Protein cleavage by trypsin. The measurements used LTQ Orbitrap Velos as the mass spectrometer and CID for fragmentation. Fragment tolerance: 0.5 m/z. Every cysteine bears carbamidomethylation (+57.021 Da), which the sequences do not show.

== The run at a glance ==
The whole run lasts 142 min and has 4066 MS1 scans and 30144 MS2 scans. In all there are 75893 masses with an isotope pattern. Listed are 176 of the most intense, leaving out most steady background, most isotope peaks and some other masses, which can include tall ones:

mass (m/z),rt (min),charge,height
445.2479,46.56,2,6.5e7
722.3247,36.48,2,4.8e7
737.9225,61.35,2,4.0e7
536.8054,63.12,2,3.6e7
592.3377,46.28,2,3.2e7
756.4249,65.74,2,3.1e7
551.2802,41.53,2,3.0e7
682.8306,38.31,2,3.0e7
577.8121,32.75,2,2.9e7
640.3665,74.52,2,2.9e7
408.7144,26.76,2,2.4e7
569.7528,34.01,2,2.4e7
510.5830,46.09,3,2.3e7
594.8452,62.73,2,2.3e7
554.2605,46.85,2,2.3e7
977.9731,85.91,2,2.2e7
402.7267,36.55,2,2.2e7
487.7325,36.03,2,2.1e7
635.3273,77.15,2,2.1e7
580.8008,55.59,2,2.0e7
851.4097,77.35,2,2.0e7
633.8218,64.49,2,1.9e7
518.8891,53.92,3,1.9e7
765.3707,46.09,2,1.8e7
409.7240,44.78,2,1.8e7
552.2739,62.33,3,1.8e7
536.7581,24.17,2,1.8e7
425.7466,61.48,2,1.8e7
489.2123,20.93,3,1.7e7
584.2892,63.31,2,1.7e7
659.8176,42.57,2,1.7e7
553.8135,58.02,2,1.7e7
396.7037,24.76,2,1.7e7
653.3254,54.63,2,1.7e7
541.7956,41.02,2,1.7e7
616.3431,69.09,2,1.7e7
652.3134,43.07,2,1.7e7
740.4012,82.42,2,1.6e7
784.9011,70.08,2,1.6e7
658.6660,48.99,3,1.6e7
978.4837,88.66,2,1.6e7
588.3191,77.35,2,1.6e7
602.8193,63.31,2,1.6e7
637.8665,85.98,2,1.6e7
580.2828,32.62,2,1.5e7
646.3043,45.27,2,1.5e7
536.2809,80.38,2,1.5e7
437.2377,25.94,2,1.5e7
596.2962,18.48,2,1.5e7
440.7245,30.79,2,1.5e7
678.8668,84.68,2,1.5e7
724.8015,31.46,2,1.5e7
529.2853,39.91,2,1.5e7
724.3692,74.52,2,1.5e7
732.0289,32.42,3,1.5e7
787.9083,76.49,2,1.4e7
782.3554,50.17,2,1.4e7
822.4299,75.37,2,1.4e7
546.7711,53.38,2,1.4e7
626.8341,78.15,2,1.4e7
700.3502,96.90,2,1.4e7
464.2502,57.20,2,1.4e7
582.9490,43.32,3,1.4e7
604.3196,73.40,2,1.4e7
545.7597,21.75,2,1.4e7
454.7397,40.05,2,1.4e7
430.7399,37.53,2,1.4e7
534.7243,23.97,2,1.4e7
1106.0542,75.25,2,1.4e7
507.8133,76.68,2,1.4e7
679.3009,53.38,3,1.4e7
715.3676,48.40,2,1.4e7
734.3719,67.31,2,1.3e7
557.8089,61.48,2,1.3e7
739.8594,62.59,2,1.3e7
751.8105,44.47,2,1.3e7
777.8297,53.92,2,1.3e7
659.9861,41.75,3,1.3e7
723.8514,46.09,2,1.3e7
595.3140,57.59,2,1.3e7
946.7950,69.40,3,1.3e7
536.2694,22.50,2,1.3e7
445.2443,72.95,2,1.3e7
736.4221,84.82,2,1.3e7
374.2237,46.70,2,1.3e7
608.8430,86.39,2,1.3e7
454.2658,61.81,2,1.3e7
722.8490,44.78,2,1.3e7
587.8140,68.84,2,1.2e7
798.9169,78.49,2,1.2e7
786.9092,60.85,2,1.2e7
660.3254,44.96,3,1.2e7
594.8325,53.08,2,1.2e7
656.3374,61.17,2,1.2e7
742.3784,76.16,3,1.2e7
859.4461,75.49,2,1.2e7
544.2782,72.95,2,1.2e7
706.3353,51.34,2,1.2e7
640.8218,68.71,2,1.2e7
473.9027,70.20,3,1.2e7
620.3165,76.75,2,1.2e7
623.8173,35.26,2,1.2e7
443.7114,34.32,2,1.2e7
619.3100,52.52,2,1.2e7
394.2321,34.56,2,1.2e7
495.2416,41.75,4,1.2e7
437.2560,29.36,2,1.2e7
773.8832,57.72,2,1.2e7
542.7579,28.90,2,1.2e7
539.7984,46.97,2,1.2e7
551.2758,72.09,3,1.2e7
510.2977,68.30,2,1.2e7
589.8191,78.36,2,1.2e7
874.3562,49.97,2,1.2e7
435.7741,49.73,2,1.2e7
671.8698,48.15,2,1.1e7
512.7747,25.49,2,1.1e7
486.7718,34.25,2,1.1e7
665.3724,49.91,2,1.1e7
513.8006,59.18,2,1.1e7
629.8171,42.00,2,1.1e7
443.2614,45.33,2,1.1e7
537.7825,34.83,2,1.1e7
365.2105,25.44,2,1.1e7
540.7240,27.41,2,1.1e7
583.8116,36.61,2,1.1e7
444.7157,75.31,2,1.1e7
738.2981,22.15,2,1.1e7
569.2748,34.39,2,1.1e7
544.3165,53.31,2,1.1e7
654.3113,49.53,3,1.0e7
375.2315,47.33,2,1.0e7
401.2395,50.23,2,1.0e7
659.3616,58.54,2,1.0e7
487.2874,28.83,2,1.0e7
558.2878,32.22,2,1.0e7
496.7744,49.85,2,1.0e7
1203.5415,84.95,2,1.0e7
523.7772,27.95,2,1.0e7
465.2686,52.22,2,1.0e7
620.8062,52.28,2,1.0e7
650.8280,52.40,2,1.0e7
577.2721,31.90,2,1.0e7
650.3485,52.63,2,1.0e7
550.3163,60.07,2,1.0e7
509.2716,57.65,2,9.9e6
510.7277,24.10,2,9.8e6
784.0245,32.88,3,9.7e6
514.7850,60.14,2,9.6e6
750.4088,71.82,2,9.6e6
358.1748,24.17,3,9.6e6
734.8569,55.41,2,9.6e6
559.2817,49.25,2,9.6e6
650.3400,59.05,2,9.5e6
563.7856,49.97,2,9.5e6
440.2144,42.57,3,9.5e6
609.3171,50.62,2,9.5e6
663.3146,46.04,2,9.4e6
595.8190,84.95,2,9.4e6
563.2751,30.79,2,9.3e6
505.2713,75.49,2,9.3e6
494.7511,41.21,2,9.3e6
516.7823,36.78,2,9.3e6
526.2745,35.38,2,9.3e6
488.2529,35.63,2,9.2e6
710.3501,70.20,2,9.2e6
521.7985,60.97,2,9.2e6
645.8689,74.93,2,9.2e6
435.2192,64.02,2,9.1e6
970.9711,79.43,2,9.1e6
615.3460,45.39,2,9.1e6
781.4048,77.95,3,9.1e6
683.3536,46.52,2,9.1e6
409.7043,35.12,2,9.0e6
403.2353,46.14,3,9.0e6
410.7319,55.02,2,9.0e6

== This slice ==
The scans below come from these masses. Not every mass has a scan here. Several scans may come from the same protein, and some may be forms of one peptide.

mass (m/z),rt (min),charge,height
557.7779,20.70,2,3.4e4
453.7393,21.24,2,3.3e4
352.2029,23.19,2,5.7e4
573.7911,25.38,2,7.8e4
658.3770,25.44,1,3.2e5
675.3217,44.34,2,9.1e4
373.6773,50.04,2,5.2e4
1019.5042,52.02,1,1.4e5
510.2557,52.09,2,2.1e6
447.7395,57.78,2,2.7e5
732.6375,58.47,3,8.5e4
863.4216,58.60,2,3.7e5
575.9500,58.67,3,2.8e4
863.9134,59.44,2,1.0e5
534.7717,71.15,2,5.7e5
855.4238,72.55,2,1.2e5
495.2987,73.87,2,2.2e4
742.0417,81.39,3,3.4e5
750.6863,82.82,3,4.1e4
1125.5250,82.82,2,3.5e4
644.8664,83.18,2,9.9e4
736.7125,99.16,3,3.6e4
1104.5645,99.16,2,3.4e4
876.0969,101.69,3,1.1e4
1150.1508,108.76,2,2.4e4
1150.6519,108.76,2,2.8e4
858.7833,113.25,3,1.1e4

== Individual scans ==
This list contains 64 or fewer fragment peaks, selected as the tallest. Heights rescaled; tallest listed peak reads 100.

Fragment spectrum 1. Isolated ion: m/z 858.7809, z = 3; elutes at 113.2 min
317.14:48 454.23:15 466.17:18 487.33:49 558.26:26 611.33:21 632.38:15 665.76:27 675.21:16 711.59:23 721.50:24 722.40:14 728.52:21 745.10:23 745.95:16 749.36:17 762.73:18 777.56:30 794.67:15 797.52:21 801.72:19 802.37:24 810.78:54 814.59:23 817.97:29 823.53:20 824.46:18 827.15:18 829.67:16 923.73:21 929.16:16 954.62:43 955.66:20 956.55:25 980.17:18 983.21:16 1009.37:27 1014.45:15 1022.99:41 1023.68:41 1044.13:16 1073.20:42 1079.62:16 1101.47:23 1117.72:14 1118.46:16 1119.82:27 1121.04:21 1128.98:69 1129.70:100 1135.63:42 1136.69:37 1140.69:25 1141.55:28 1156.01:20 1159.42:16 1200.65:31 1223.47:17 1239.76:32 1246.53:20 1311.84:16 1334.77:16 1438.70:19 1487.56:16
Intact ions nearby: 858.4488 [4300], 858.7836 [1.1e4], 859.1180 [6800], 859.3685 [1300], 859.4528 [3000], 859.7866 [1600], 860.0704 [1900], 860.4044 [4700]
First choice: AVSSAIAQLLGEVAQGNENYAGIAAR selected as M+1
ID confidence: moderate, 75%
Close rivals: AVSSAIAQLLGEVAQGN[Deamidated]ENYAGIAAR, very low, 10%
Marked peaks for the first candidate: 317.14 y3; 487.33 y5; 558.26 y6; 632.38 y12^2; 721.50 y7; 722.40 y7 13C; 728.52 b8; 810.78 y16^2; 823.53 b9-H2O; 923.73 y18^2; 954.62 b10; 955.66 b10 13C; 1022.99 y20^2; 1044.13 b21^2; 1079.62 y21^2; 1128.98 b23^2; 1135.63 y11; 1136.69 y11 13C; 1140.69 b12; 1239.76 b13; 1334.77 y13; 1438.70 b15

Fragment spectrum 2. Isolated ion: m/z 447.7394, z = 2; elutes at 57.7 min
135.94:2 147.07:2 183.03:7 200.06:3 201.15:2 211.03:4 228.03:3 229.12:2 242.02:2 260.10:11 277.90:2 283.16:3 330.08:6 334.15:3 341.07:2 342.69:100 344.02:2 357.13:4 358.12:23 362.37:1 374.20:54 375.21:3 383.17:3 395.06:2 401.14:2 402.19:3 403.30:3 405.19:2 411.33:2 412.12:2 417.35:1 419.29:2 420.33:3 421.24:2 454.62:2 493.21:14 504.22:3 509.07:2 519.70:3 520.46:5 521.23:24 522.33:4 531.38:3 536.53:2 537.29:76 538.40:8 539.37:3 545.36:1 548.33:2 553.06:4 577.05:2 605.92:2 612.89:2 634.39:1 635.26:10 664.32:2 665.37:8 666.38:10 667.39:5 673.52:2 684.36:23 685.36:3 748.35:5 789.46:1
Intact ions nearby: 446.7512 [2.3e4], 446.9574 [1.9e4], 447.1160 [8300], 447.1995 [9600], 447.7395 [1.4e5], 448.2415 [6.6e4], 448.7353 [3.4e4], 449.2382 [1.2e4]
First choice: EMIFNLK
ID confidence: moderate, 80%
Marked peaks: 147.07 y1; 260.10 y2; 374.20 y3; 375.21 y3 13C; 383.17 y6^2; 493.21 a4; 521.23 b4 or y4; 635.26 b5

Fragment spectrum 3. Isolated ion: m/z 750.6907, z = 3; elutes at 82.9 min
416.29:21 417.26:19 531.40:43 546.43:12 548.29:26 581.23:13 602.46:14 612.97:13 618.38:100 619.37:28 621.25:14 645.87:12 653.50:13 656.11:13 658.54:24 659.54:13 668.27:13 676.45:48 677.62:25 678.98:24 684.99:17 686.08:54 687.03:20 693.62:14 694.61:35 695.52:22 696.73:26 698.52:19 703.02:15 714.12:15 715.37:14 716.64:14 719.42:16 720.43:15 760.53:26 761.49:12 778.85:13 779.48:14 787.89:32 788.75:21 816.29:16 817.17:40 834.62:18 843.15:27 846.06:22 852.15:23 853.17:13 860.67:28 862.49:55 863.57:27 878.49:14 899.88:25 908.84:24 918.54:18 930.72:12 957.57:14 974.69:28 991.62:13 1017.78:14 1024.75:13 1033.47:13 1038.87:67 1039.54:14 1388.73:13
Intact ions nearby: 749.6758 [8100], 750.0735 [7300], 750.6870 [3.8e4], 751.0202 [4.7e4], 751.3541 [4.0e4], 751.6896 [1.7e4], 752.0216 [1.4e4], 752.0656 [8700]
First choice: ALSYLQSTM[Oxidation]M[Oxidation]TEMLSDLQR
ID confidence: high, 90%
Marked peaks: 416.29 y3; 531.40 y4; 548.29 b5; 618.38 y5; 619.37 y5 13C; 676.45 b6; 677.62 b6 13C; 686.08 b12-H2O^2; 760.53 b13^2; 787.89 y13^2; 817.17 b14^2; 852.15 y14^2; 860.67 b15^2; 862.49 y7; 863.57 y7 13C; 974.69 b17^2; 991.62 y8; 1033.47 y17^2; 1038.87 b18^2; 1388.73 b12

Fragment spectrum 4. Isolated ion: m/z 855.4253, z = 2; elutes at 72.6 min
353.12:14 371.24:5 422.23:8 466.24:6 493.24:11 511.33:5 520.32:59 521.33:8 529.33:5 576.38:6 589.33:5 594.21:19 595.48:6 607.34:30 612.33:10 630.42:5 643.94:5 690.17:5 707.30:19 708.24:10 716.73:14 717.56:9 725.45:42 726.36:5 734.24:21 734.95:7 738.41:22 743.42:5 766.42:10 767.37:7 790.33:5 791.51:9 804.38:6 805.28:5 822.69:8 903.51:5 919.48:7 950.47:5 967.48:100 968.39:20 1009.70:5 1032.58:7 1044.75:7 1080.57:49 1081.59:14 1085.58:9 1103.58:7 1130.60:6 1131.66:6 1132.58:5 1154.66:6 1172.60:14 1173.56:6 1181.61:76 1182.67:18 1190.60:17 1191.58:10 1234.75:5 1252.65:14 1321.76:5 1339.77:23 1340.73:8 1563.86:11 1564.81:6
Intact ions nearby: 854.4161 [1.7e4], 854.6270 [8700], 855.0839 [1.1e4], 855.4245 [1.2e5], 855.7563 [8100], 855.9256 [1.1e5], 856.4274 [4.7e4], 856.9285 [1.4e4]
First choice: ELQSATINDMSPYIK
ID confidence: very high, 99%
Marked peaks: 353.12 b3-H2O; 371.24 b3; 511.33 b5-H2O; 520.32 y4; 521.33 y4 13C; 529.33 b5; 589.33 y5-H2O; 607.34 y5; 612.33 b6-H2O; 630.42 b6; 725.45 b7-H2O; 734.24 y13^2; 738.41 y6; 743.42 b7; 950.47 y8-NH3; 967.48 y8; 968.39 y8 13C; 1080.57 y9; 1081.59 y9 13C; 1085.58 b10-H2O; 1103.58 b10; 1172.60 b11-H2O; 1181.61 y10; 1182.67 y10 13C; 1190.60 b11; 1191.58 b11 13C; 1234.75 y11-H2O; 1252.65 y11; 1321.76 y12-H2O; 1339.77 y12; 1340.73 y12 13C; 1563.86 b14; 1564.81 b14 13C

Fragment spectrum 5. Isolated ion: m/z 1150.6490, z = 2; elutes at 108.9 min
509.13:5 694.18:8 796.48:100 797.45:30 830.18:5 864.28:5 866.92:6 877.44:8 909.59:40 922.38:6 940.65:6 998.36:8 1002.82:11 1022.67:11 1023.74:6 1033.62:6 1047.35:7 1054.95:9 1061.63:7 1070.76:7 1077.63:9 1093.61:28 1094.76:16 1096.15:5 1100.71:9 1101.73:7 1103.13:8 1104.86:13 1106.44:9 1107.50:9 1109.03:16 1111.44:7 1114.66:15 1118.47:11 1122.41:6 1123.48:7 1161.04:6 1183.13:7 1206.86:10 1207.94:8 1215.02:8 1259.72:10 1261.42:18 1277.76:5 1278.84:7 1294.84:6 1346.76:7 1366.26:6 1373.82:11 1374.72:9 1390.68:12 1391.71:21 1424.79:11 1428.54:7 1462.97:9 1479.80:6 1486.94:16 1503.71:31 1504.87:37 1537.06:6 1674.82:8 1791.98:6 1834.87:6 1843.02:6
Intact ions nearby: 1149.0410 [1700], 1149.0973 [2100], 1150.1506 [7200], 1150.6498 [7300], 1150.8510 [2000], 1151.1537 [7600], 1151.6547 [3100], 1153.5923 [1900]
First choice: IYSN[Deamidated]QSALESLALIPLQTPLK
ID confidence: moderate, 70%
Close rivals: IYSNQ[Deamidated]SALESLALIPLQTPLK, very low, 20%
Marked peaks for the first candidate: 694.18 b6; 796.48 y7; 797.45 y7 13C; 909.59 y8; 1022.67 y9; 1023.74 y9 13C; 1093.61 y10; 1094.76 y10 13C; 1206.86 y11; 1207.94 y11 13C; 1373.82 b13-H2O; 1391.71 b13; 1486.94 b14-H2O; 1504.87 b14; 1843.02 b17

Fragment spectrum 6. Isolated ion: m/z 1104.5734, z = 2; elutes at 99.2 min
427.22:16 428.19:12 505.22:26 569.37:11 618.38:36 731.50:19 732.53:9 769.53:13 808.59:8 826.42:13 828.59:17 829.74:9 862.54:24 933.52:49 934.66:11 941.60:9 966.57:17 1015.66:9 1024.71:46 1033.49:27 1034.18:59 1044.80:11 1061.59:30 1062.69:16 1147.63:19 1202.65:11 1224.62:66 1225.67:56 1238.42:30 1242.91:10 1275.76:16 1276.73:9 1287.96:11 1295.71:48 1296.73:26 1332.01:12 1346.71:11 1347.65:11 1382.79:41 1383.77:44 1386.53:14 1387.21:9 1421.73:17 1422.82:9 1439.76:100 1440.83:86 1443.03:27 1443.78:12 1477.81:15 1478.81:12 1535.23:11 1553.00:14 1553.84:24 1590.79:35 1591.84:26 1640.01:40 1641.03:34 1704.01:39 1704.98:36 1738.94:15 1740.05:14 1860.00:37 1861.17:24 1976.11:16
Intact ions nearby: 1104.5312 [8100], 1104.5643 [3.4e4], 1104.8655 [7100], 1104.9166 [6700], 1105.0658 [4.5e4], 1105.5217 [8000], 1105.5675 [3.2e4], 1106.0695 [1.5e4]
First choice: AAPTEVSLGSAYQAMILGVDSK
ID confidence: high, 90%
Marked peaks: 505.22 y5; 569.37 b6; 618.38 y6; 731.50 y7; 732.53 y7 13C; 769.53 b8; 808.59 b9-H2O; 826.42 b9; 862.54 y8; 933.52 y9; 966.57 b11-H2O; 1024.71 y20-H2O^2; 1033.49 y20^2; 1061.59 y10; 1062.69 y10 13C; 1147.63 b12; 1224.62 y11; 1225.67 y11 13C; 1275.76 b13; 1276.73 b13 13C; 1295.71 y12; 1296.73 y12 13C; 1346.71 b14; 1347.65 b14 13C; 1382.79 y13; 1383.77 y13 13C; 1421.73 y14-H2O; 1422.82 y14-H2O 13C; 1439.76 y14; 1440.83 y14 13C; 1477.81 b15; 1478.81 b15 13C; 1590.79 b16; 1591.84 b16 13C; 1640.01 y16; 1641.03 y16 13C; 1704.01 b17; 1704.98 b17 13C; 1738.94 y17; 1740.05 y17 13C; 1860.00 b19; 1861.17 b19 13C

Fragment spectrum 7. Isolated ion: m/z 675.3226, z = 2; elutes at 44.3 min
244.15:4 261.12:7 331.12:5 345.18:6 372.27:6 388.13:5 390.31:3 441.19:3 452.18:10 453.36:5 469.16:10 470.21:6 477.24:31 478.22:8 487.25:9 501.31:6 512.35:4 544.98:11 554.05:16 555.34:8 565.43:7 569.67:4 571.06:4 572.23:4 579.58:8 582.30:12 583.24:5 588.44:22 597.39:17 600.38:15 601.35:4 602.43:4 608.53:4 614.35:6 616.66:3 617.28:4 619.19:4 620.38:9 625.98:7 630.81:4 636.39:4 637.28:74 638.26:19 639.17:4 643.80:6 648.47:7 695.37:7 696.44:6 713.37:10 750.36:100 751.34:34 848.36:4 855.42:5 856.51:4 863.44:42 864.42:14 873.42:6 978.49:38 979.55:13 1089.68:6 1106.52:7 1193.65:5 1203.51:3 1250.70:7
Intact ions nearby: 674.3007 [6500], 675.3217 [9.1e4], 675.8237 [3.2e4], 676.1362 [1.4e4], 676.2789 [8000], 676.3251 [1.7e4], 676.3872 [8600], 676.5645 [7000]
First choice: VGSQDILCSENK
ID confidence: very high, 99%
Marked peaks: 261.12 y2; 390.31 y3; 469.16 b5-H2O; 477.24 y4; 478.22 y4 13C; 487.25 b5; 544.98 y9-H2O^2; 554.05 y9^2; 582.30 b6-H2O; 588.44 y10-H2O^2; 597.39 y10^2; 600.38 b6; 601.35 b6 13C; 619.19 y5-H2O; 625.98 y11^2; 637.28 y5; 638.26 y5 13C; 695.37 b7-H2O; 713.37 b7; 750.36 y6; 751.34 y6 13C; 855.42 b8-H2O; 863.44 y7; 864.42 y7 13C; 873.42 b8; 978.49 y8; 979.55 y8 13C; 1106.52 y9; 1193.65 y10; 1203.51 b11; 1250.70 y11

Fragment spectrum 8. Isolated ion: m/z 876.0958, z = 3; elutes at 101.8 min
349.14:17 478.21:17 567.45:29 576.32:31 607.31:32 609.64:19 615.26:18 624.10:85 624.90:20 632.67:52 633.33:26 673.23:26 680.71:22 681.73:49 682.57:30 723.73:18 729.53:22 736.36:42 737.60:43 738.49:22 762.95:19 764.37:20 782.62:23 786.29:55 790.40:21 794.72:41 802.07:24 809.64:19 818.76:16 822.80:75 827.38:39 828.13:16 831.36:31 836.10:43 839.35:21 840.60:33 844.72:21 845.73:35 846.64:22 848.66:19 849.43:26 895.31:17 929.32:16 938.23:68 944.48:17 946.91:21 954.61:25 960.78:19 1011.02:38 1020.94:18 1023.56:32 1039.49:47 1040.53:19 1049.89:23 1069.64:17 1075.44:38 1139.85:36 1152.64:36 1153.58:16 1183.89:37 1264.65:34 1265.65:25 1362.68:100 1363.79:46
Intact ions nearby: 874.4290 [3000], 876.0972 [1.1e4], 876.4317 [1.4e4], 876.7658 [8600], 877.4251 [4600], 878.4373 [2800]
First choice: NHDVTNTLQQLPLLTAMEEESSR
ID confidence: very high, 99%
Marked peaks: 349.14 y3 or b3-H2O; 478.21 y4; 576.32 b10^2; 607.31 y5; 681.73 b12^2 or y12^2; 736.36 y6; 764.37 b7-H2O; 794.72 b14^2; 836.10 b15-H2O^2; 849.43 y7-H2O; 1023.56 b9; 1039.49 y9; 1040.53 y9 13C; 1075.44 b19^2; 1139.85 b20^2; 1152.64 y10; 1153.58 y10 13C; 1264.65 b11; 1362.68 y12; 1363.79 y12 13C

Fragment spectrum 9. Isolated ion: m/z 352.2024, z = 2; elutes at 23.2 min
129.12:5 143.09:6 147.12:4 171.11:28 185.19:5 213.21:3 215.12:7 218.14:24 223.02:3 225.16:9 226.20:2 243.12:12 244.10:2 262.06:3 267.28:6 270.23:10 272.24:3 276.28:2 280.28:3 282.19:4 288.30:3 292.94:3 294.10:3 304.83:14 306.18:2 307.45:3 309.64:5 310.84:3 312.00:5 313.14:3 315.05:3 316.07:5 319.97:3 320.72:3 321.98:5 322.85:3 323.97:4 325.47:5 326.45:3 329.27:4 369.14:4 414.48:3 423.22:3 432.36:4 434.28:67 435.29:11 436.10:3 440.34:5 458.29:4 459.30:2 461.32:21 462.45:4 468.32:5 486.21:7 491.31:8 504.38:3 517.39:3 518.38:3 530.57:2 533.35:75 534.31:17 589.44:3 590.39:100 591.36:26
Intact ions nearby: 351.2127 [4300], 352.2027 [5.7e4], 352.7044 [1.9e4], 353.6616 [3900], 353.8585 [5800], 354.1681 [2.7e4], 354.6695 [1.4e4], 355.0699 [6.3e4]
First choice: LGVSEAK
ID confidence: high, 95%
Marked peaks: 129.12 y1-H2O; 147.12 y1; 171.11 b2; 218.14 y2; 270.23 b3; 434.28 y4; 435.29 y4 13C; 468.32 b5-H2O; 486.21 b5; 533.35 y5; 534.31 y5 13C; 590.39 y6; 591.36 y6 13C

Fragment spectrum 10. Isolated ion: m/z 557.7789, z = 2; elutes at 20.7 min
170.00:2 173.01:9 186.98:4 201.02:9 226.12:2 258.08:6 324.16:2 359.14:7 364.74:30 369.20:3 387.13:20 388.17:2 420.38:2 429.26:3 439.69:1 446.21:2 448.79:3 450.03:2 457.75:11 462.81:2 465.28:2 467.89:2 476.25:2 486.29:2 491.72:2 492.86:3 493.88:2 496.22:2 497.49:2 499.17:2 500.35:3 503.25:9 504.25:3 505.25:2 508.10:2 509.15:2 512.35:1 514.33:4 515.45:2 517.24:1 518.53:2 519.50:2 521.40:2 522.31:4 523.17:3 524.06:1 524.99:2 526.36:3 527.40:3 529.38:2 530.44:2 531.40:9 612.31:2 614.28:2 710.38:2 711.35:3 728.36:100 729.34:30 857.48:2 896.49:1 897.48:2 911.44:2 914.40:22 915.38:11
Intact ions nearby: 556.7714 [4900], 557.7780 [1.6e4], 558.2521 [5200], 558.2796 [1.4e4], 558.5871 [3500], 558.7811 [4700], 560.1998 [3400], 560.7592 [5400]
First choice: SLGEPQGNQGK
ID confidence: very high, 99%
Marked peaks: 173.01 a2; 186.98 y2-NH3; 201.02 b2; 258.08 b3; 359.14 a4; 364.74 y7^2; 369.20 b4-H2O; 387.13 b4; 388.17 b4 13C; 446.21 y4; 457.75 y9^2; 503.25 y5; 504.25 y5 13C; 514.33 y10^2; 612.31 b6; 711.35 y7-NH3; 728.36 y7; 729.34 y7 13C; 857.48 y8; 914.40 y9; 915.38 y9 13C

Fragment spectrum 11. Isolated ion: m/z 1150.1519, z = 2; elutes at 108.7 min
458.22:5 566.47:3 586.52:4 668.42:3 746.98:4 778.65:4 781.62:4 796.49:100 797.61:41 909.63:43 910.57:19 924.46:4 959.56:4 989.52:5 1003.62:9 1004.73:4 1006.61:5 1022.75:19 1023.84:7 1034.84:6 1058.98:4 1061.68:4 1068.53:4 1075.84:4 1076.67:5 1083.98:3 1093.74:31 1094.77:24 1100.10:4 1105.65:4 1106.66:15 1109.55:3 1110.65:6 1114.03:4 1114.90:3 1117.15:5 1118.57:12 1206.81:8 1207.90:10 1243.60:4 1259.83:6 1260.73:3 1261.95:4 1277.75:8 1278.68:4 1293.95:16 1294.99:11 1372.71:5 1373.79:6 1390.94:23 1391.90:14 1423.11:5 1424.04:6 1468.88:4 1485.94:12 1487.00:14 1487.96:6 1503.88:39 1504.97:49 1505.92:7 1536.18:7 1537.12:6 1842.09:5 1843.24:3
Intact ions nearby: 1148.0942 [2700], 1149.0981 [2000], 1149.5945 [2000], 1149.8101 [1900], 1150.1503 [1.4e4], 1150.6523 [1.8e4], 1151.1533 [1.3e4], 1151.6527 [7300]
First choice: IYSNQSALESLALIPLQTPLK
ID confidence: very high, 99%
Marked peaks: 458.22 y4; 586.52 y5; 778.65 y7-H2O; 796.49 y7; 797.61 y7 13C; 909.63 y8; 910.57 y8 13C; 989.52 b9-NH3; 1006.61 b9; 1022.75 y9; 1023.84 y9 13C; 1093.74 y10; 1094.77 y10 13C; 1206.81 y11 or b11; 1259.83 b12-H2O; 1277.75 b12; 1278.68 b12 13C; 1293.95 y12; 1294.99 y12 13C; 1372.71 b13-H2O; 1373.79 b13-NH3; 1390.94 b13; 1391.90 b13 13C; 1423.11 y13; 1485.94 b14-H2O; 1487.00 b14-NH3; 1487.96 b14-NH3 13C; 1503.88 b14; 1536.18 y14; 1537.12 y14 13C; 1842.09 b17; 1843.24 b17 13C

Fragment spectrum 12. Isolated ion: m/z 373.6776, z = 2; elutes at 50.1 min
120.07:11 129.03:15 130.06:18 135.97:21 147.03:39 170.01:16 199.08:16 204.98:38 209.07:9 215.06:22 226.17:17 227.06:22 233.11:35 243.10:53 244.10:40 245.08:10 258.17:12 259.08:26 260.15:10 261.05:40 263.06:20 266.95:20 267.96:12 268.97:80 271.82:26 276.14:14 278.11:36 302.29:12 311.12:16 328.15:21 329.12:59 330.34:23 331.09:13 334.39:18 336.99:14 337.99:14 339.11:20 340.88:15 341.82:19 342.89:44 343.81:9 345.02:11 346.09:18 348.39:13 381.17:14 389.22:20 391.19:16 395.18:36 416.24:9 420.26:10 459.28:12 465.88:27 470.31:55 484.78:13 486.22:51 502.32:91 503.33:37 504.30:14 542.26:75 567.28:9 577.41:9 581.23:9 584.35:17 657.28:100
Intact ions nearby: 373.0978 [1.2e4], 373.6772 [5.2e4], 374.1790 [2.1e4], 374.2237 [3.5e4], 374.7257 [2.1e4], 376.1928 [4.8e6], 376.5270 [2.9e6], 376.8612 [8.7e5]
First choice: EGGNQNK
ID confidence: low, 55%
Close rivals: CSPASPK, very low, 15%
More than one peptide fits the precursor and some of the fragments.
Marked peaks for the first candidate: 147.03 y1; 226.17 b3-H2O; 243.10 y2-H2O; 261.05 y2; 389.22 y3; 486.22 b5

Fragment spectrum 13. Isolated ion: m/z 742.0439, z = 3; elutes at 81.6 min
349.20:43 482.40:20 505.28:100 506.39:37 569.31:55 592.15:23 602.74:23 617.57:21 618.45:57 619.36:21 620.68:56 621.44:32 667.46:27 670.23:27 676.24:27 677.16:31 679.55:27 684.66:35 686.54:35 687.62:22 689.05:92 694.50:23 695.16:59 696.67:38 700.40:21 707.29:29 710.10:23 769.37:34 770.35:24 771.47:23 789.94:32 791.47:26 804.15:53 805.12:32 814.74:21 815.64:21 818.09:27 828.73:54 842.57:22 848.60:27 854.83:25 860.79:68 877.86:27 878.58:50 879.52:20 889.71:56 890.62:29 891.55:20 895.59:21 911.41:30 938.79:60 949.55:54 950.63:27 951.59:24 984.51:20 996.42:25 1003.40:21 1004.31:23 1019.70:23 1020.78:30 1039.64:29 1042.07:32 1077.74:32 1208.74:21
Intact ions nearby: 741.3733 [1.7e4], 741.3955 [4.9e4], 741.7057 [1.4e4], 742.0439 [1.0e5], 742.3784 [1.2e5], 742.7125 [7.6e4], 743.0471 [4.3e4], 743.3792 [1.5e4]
Against scan 6, this peptide measures about 15.98 Da heavier. Recurring here: scan 6's b6, b8, y5 and y6. Shifted by that mass: that scan's y8 to 878.58, y9 to 949.55.
First choice: AAPTEVSLGSAYQAM[Oxidation]ILGVDSK
ID confidence: high, 90%
Marked peaks: 349.20 y3; 505.28 y5; 506.39 y5 13C; 569.31 b6; 618.45 y6; 619.36 y6 13C; 620.68 y11^2; 769.37 b8; 804.15 b16^2; 828.73 y16^2; 860.79 b17^2; 877.86 y17^2; 878.58 y8; 879.52 y8 13C; 938.79 b19^2; 949.55 y9; 950.63 y9 13C; 984.51 b11; 1039.64 b21^2

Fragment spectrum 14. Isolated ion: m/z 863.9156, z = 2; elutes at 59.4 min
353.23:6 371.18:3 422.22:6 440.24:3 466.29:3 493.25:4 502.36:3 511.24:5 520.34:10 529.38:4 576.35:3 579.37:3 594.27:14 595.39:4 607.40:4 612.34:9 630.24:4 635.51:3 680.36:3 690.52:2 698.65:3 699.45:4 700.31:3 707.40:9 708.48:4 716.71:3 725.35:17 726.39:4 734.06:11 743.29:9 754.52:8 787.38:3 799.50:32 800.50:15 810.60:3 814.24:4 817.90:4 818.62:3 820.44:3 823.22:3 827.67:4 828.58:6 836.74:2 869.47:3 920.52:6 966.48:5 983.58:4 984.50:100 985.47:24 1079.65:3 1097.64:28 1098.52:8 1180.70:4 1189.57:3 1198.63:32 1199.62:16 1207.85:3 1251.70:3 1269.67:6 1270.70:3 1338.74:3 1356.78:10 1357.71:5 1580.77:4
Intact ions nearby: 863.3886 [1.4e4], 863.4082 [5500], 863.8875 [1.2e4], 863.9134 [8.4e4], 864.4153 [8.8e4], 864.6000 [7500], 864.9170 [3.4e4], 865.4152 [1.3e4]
Relative to scan 4, the neutral mass is about 16.98 Da heavier. The peaks in common include that scan's b3, b5, b6, y4 and y5. Moved by the same mass: that scan's y8 to 984.50, y9 to 1097.64, y10 to 1198.63, y11 to 1269.67, y12 to 1356.78.
First choice: ELQSATIN[Deamidated]DM[Oxidation]SPYIK
ID confidence: very high, 99%
Marked peaks: 353.23 b3-H2O; 371.18 b3; 440.24 b4-H2O; 502.36 y4-H2O; 511.24 b5-H2O; 520.34 y4; 529.38 b5; 607.40 y5; 612.34 b6-H2O; 630.24 b6; 635.51 y11^2; 725.35 b7-H2O; 734.06 y13-H2O^2; 743.29 y13^2 or b7; 754.52 y6; 799.50 y14^2; 869.47 y7; 966.48 y8-H2O; 984.50 y8; 985.47 y8 13C; 1079.65 y9-H2O; 1097.64 y9; 1098.52 y9 13C; 1180.70 y10-H2O; 1189.57 b11-H2O; 1198.63 y10; 1199.62 y10 13C; 1251.70 y11-H2O; 1269.67 y11; 1270.70 y11 13C; 1338.74 y12-H2O; 1356.78 y12; 1357.71 y12 13C

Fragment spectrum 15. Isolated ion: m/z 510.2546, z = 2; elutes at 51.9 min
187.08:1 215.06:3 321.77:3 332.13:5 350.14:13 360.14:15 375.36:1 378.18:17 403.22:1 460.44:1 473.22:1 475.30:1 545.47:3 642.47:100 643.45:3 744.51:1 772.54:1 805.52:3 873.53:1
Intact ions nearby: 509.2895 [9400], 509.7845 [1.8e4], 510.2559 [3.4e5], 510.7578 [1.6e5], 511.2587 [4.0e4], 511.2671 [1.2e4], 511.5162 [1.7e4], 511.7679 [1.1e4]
First choice: FDDPAVLDK
ID confidence: high, 85%
Marked peaks: 321.77 y6^2; 350.14 a3; 360.14 b3-H2O; 375.36 y3; 378.18 b3; 475.30 b4; 545.47 y5; 642.47 y6; 643.45 y6 13C; 873.53 b8

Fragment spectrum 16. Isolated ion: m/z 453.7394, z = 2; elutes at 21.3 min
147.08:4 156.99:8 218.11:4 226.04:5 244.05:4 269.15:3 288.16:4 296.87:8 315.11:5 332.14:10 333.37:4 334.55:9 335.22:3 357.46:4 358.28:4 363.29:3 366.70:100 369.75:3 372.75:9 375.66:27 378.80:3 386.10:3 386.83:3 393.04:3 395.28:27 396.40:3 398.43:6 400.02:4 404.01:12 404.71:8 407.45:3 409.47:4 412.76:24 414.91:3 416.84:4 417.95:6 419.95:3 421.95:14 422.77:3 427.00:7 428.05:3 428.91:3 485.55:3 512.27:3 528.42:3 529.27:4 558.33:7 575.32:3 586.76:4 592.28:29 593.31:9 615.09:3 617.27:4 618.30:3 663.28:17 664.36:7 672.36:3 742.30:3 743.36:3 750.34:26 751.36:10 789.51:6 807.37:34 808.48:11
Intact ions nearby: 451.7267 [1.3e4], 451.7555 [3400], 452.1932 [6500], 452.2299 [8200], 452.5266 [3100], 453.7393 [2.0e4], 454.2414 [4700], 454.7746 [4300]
First choice: VGSAM[Oxidation]INAK
ID confidence: very high, 99%
Marked peaks: 147.08 y1; 156.99 b2; 218.11 y2; 226.04 b3-H2O; 244.05 b3; 296.87 y5^2; 332.14 y3; 366.70 y7-H2O^2; 375.66 y7^2; 395.28 y8-H2O^2; 592.28 y5; 593.31 y5 13C; 663.28 y6; 664.36 y6 13C; 672.36 b7-NH3; 742.30 b8-H2O; 750.34 y7; 751.36 y7 13C; 807.37 y8; 808.48 y8 13C

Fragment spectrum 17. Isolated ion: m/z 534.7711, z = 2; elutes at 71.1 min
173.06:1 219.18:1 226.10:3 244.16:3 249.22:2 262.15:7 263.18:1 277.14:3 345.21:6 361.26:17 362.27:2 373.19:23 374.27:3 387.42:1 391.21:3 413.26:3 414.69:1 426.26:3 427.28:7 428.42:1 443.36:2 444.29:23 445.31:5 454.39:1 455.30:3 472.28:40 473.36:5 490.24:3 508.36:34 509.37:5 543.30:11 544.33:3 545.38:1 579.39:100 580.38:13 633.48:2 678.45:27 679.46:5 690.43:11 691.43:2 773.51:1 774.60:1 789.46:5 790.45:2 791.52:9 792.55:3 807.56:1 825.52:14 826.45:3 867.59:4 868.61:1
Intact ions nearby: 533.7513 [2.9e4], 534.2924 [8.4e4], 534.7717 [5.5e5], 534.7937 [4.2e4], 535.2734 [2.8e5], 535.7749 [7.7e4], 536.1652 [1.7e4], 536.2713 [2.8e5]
First choice: SRTSFVEDK
ID confidence: moderate, 65%
Marked peaks: 226.10 b2-H2O; 262.15 y2; 345.21 b3; 373.19 y3-H2O; 391.21 y3; 413.26 y7^2; 472.28 y4-H2O; 490.24 y4; 579.39 b5; 580.38 b5 13C; 678.45 b6; 679.46 b6 13C; 789.46 b7-H2O; 825.52 y7; 826.45 y7 13C

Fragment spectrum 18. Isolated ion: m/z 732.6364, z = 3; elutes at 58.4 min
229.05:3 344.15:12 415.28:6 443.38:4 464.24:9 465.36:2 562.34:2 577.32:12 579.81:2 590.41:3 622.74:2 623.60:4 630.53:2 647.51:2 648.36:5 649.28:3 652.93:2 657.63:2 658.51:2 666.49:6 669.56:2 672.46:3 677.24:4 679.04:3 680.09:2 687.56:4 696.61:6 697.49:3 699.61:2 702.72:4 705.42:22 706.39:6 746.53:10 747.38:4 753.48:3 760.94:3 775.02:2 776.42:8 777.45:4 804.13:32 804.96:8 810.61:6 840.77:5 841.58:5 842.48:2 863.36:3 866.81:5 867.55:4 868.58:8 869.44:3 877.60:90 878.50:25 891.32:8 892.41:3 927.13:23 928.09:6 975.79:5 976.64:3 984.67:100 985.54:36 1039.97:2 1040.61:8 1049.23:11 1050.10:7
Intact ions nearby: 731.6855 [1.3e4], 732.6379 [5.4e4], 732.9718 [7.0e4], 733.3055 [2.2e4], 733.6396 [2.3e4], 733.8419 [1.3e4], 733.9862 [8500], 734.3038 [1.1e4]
First choice: VEDVFDCSHSEDAGAICER
ID confidence: very high, 99%
Marked peaks: 344.15 b3; 443.38 b4; 464.24 y3; 465.36 y3 13C; 577.32 y4; 590.41 b5; 648.36 y5; 666.49 y12^2; 705.42 y6; 706.39 y6 13C; 746.53 y13^2 or b13^2; 775.02 b14^2; 776.42 y7; 777.45 y7 13C; 804.13 y14^2; 877.60 y15^2; 927.13 y16^2; 984.67 y17^2; 1049.23 y18^2

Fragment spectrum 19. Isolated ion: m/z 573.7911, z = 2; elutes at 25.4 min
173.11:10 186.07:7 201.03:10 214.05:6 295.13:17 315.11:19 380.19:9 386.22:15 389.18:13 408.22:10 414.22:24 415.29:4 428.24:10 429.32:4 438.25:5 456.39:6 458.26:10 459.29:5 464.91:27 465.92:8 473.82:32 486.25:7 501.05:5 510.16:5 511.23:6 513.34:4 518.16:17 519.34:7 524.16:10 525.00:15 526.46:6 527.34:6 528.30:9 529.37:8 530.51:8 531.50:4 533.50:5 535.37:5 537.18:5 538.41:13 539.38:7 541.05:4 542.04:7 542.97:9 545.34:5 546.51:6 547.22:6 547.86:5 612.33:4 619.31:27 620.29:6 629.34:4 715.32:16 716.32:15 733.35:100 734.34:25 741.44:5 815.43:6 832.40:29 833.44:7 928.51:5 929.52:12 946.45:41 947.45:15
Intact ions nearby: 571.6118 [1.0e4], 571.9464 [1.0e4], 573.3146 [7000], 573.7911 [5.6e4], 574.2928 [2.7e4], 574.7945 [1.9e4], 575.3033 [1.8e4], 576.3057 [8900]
First choice: SLNVNTENQK
ID confidence: very high, 99%
Marked peaks: 173.11 a2; 201.03 b2; 315.11 b3; 386.22 a4; 389.18 y3; 414.22 b4; 415.29 b4 13C; 464.91 y8-H2O^2; 473.82 y8^2; 510.16 b5-H2O; 511.23 b5-NH3; 518.16 y4; 519.34 y4 13C; 528.30 b5; 530.51 y9^2; 612.33 b6-NH3; 619.31 y5; 620.29 y5 13C; 629.34 b6; 715.32 y6-H2O; 733.35 y6; 734.34 y6 13C; 815.43 y7-NH3; 832.40 y7; 833.44 y7 13C; 928.51 y8-H2O; 929.52 y8-NH3; 946.45 y8; 947.45 y8 13C

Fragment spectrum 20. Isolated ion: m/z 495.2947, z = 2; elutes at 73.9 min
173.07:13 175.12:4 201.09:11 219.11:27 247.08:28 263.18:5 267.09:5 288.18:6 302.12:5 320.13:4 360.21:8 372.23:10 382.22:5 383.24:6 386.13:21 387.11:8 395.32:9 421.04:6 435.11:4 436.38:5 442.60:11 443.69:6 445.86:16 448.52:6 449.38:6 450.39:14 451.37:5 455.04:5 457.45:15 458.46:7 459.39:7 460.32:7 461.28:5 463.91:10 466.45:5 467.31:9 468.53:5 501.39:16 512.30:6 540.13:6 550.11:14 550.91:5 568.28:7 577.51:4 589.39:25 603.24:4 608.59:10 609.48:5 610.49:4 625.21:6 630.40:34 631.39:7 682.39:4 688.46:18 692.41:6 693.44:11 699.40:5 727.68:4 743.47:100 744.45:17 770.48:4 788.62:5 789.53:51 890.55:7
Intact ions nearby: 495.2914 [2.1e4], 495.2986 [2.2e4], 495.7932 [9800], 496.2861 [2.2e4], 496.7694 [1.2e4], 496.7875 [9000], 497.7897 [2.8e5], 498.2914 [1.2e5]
First choice: VFLENVIR
ID confidence: low, 45%
Close rivals: VFLENVLR, low, 45%
Leucine and isoleucine cannot be told apart here.
Marked peaks for the first candidate: 175.12 y1; 219.11 a2; 247.08 b2; 288.18 y2; 360.21 b3; 372.23 y6^2; 445.86 y7^2; 501.39 y4; 603.24 b5; 630.40 y5; 631.39 y5 13C; 743.47 y6; 744.45 y6 13C; 890.55 y7

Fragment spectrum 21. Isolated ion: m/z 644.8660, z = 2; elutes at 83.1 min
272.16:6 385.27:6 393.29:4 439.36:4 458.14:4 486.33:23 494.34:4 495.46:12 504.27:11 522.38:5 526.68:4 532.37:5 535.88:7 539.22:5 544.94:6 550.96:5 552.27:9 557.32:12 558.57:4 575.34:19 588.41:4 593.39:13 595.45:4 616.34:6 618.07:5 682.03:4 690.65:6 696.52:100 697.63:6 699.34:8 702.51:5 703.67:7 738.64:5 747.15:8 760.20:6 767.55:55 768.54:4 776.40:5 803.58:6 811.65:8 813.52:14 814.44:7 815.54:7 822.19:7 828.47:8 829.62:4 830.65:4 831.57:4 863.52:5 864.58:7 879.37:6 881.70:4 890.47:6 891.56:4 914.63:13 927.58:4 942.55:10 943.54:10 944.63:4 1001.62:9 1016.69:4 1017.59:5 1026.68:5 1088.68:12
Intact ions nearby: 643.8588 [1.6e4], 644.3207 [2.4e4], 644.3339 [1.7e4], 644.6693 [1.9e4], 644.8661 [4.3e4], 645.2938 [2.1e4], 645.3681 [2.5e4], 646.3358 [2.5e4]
First choice: SLSSFAPITLPR
ID confidence: very high, 99%
Marked peaks: 272.16 y2; 385.27 y3; 486.33 y4; 494.34 a5; 504.27 b5-H2O; 522.38 b5; 575.34 b6-H2O; 593.39 b6; 696.52 y6; 697.63 y6 13C; 767.55 y7; 768.54 y7 13C; 803.58 b8; 914.63 y8; 1001.62 y9; 1017.59 b10; 1088.68 y10

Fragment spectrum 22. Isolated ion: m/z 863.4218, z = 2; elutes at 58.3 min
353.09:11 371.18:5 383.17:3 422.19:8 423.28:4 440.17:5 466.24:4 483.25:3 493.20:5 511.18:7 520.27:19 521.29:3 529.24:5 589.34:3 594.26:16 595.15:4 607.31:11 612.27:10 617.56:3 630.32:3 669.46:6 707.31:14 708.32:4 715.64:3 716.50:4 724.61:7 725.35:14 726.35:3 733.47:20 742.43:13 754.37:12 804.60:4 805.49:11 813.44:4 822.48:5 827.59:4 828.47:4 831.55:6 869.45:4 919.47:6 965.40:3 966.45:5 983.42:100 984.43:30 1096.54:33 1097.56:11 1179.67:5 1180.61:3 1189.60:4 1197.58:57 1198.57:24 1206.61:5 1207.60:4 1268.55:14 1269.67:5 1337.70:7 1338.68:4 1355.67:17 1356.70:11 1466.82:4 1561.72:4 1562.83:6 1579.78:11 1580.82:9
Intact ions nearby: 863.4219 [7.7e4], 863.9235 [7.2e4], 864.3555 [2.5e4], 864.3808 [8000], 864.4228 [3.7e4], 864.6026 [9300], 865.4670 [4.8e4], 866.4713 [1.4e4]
Against scan 14, this peptide measures about 0.99 Da lighter. Recurring here: scan 14's b3, b5, b6, y4, y5, y6 and y7.
First choice: ELQSATINDM[Oxidation]SPYIK
ID confidence: very high, 99%
Marked peaks: 353.09 b3-H2O; 371.18 b3; 423.28 y3; 440.17 b4-H2O; 511.18 b5-H2O; 520.27 y4; 521.29 y4 13C; 529.24 b5; 589.34 y5-H2O; 607.31 y5; 612.27 b6-H2O; 630.32 b6; 725.35 b7-H2O; 733.47 y13-H2O^2; 742.43 y13^2; 754.37 y6; 869.45 y7; 965.40 y8-H2O; 966.45 y8-NH3; 983.42 y8; 984.43 y8 13C; 1096.54 y9; 1097.56 y9 13C; 1179.67 y10-H2O; 1189.60 b11-NH3; 1197.58 y10; 1198.57 y10 13C; 1206.61 b11; 1207.60 b11 13C; 1268.55 y11; 1269.67 y11 13C; 1337.70 y12-H2O; 1355.67 y12; 1356.70 y12 13C; 1561.72 b14-H2O; 1562.83 b14-NH3; 1579.78 b14 or y14-NH3

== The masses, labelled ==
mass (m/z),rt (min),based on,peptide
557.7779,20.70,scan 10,SLGEPQGNQGK
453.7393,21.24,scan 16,VGSAM[Oxidation]INAK
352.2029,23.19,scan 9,LGVSEAK
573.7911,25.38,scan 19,SLNVNTENQK
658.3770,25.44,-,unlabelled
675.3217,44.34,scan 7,VGSQDILCSENK
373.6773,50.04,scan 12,EGGNQNK (uncertain)
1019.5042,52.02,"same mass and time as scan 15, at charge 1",FDDPAVLDK
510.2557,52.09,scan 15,FDDPAVLDK
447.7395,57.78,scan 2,EMIFNLK (uncertain)
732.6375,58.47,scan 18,VEDVFDCSHSEDAGAICER
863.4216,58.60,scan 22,ELQSATINDM[Oxidation]SPYIK
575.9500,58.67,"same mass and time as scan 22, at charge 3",ELQSATINDM[Oxidation]SPYIK
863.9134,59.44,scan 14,ELQSATIN[Deamidated]DM[Oxidation]SPYIK
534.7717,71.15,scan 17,SRTSFVEDK (uncertain)
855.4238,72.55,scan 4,ELQSATINDMSPYIK
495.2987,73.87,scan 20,VFLENVIR (I or L uncertain)
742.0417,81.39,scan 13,AAPTEVSLGSAYQAM[Oxidation]ILGVDSK
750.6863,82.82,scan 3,ALSYLQSTM[Oxidation]M[Oxidation]TEMLSDLQR
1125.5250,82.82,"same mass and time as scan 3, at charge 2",ALSYLQSTM[Oxidation]M[Oxidation]TEMLSDLQR
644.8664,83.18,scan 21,SLSSFAPITLPR
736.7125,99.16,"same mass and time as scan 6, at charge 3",AAPTEVSLGSAYQAMILGVDSK
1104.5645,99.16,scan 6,AAPTEVSLGSAYQAMILGVDSK
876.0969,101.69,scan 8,NHDVTNTLQQLPLLTAMEEESSR
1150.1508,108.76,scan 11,IYSNQSALESLALIPLQTPLK
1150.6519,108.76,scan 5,IYSN[Deamidated]QSALESLALIPLQTPLK (uncertain)
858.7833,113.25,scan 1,AVSSAIAQLLGEVAQGNENYAGIAAR selected as M+1 (modification uncertain)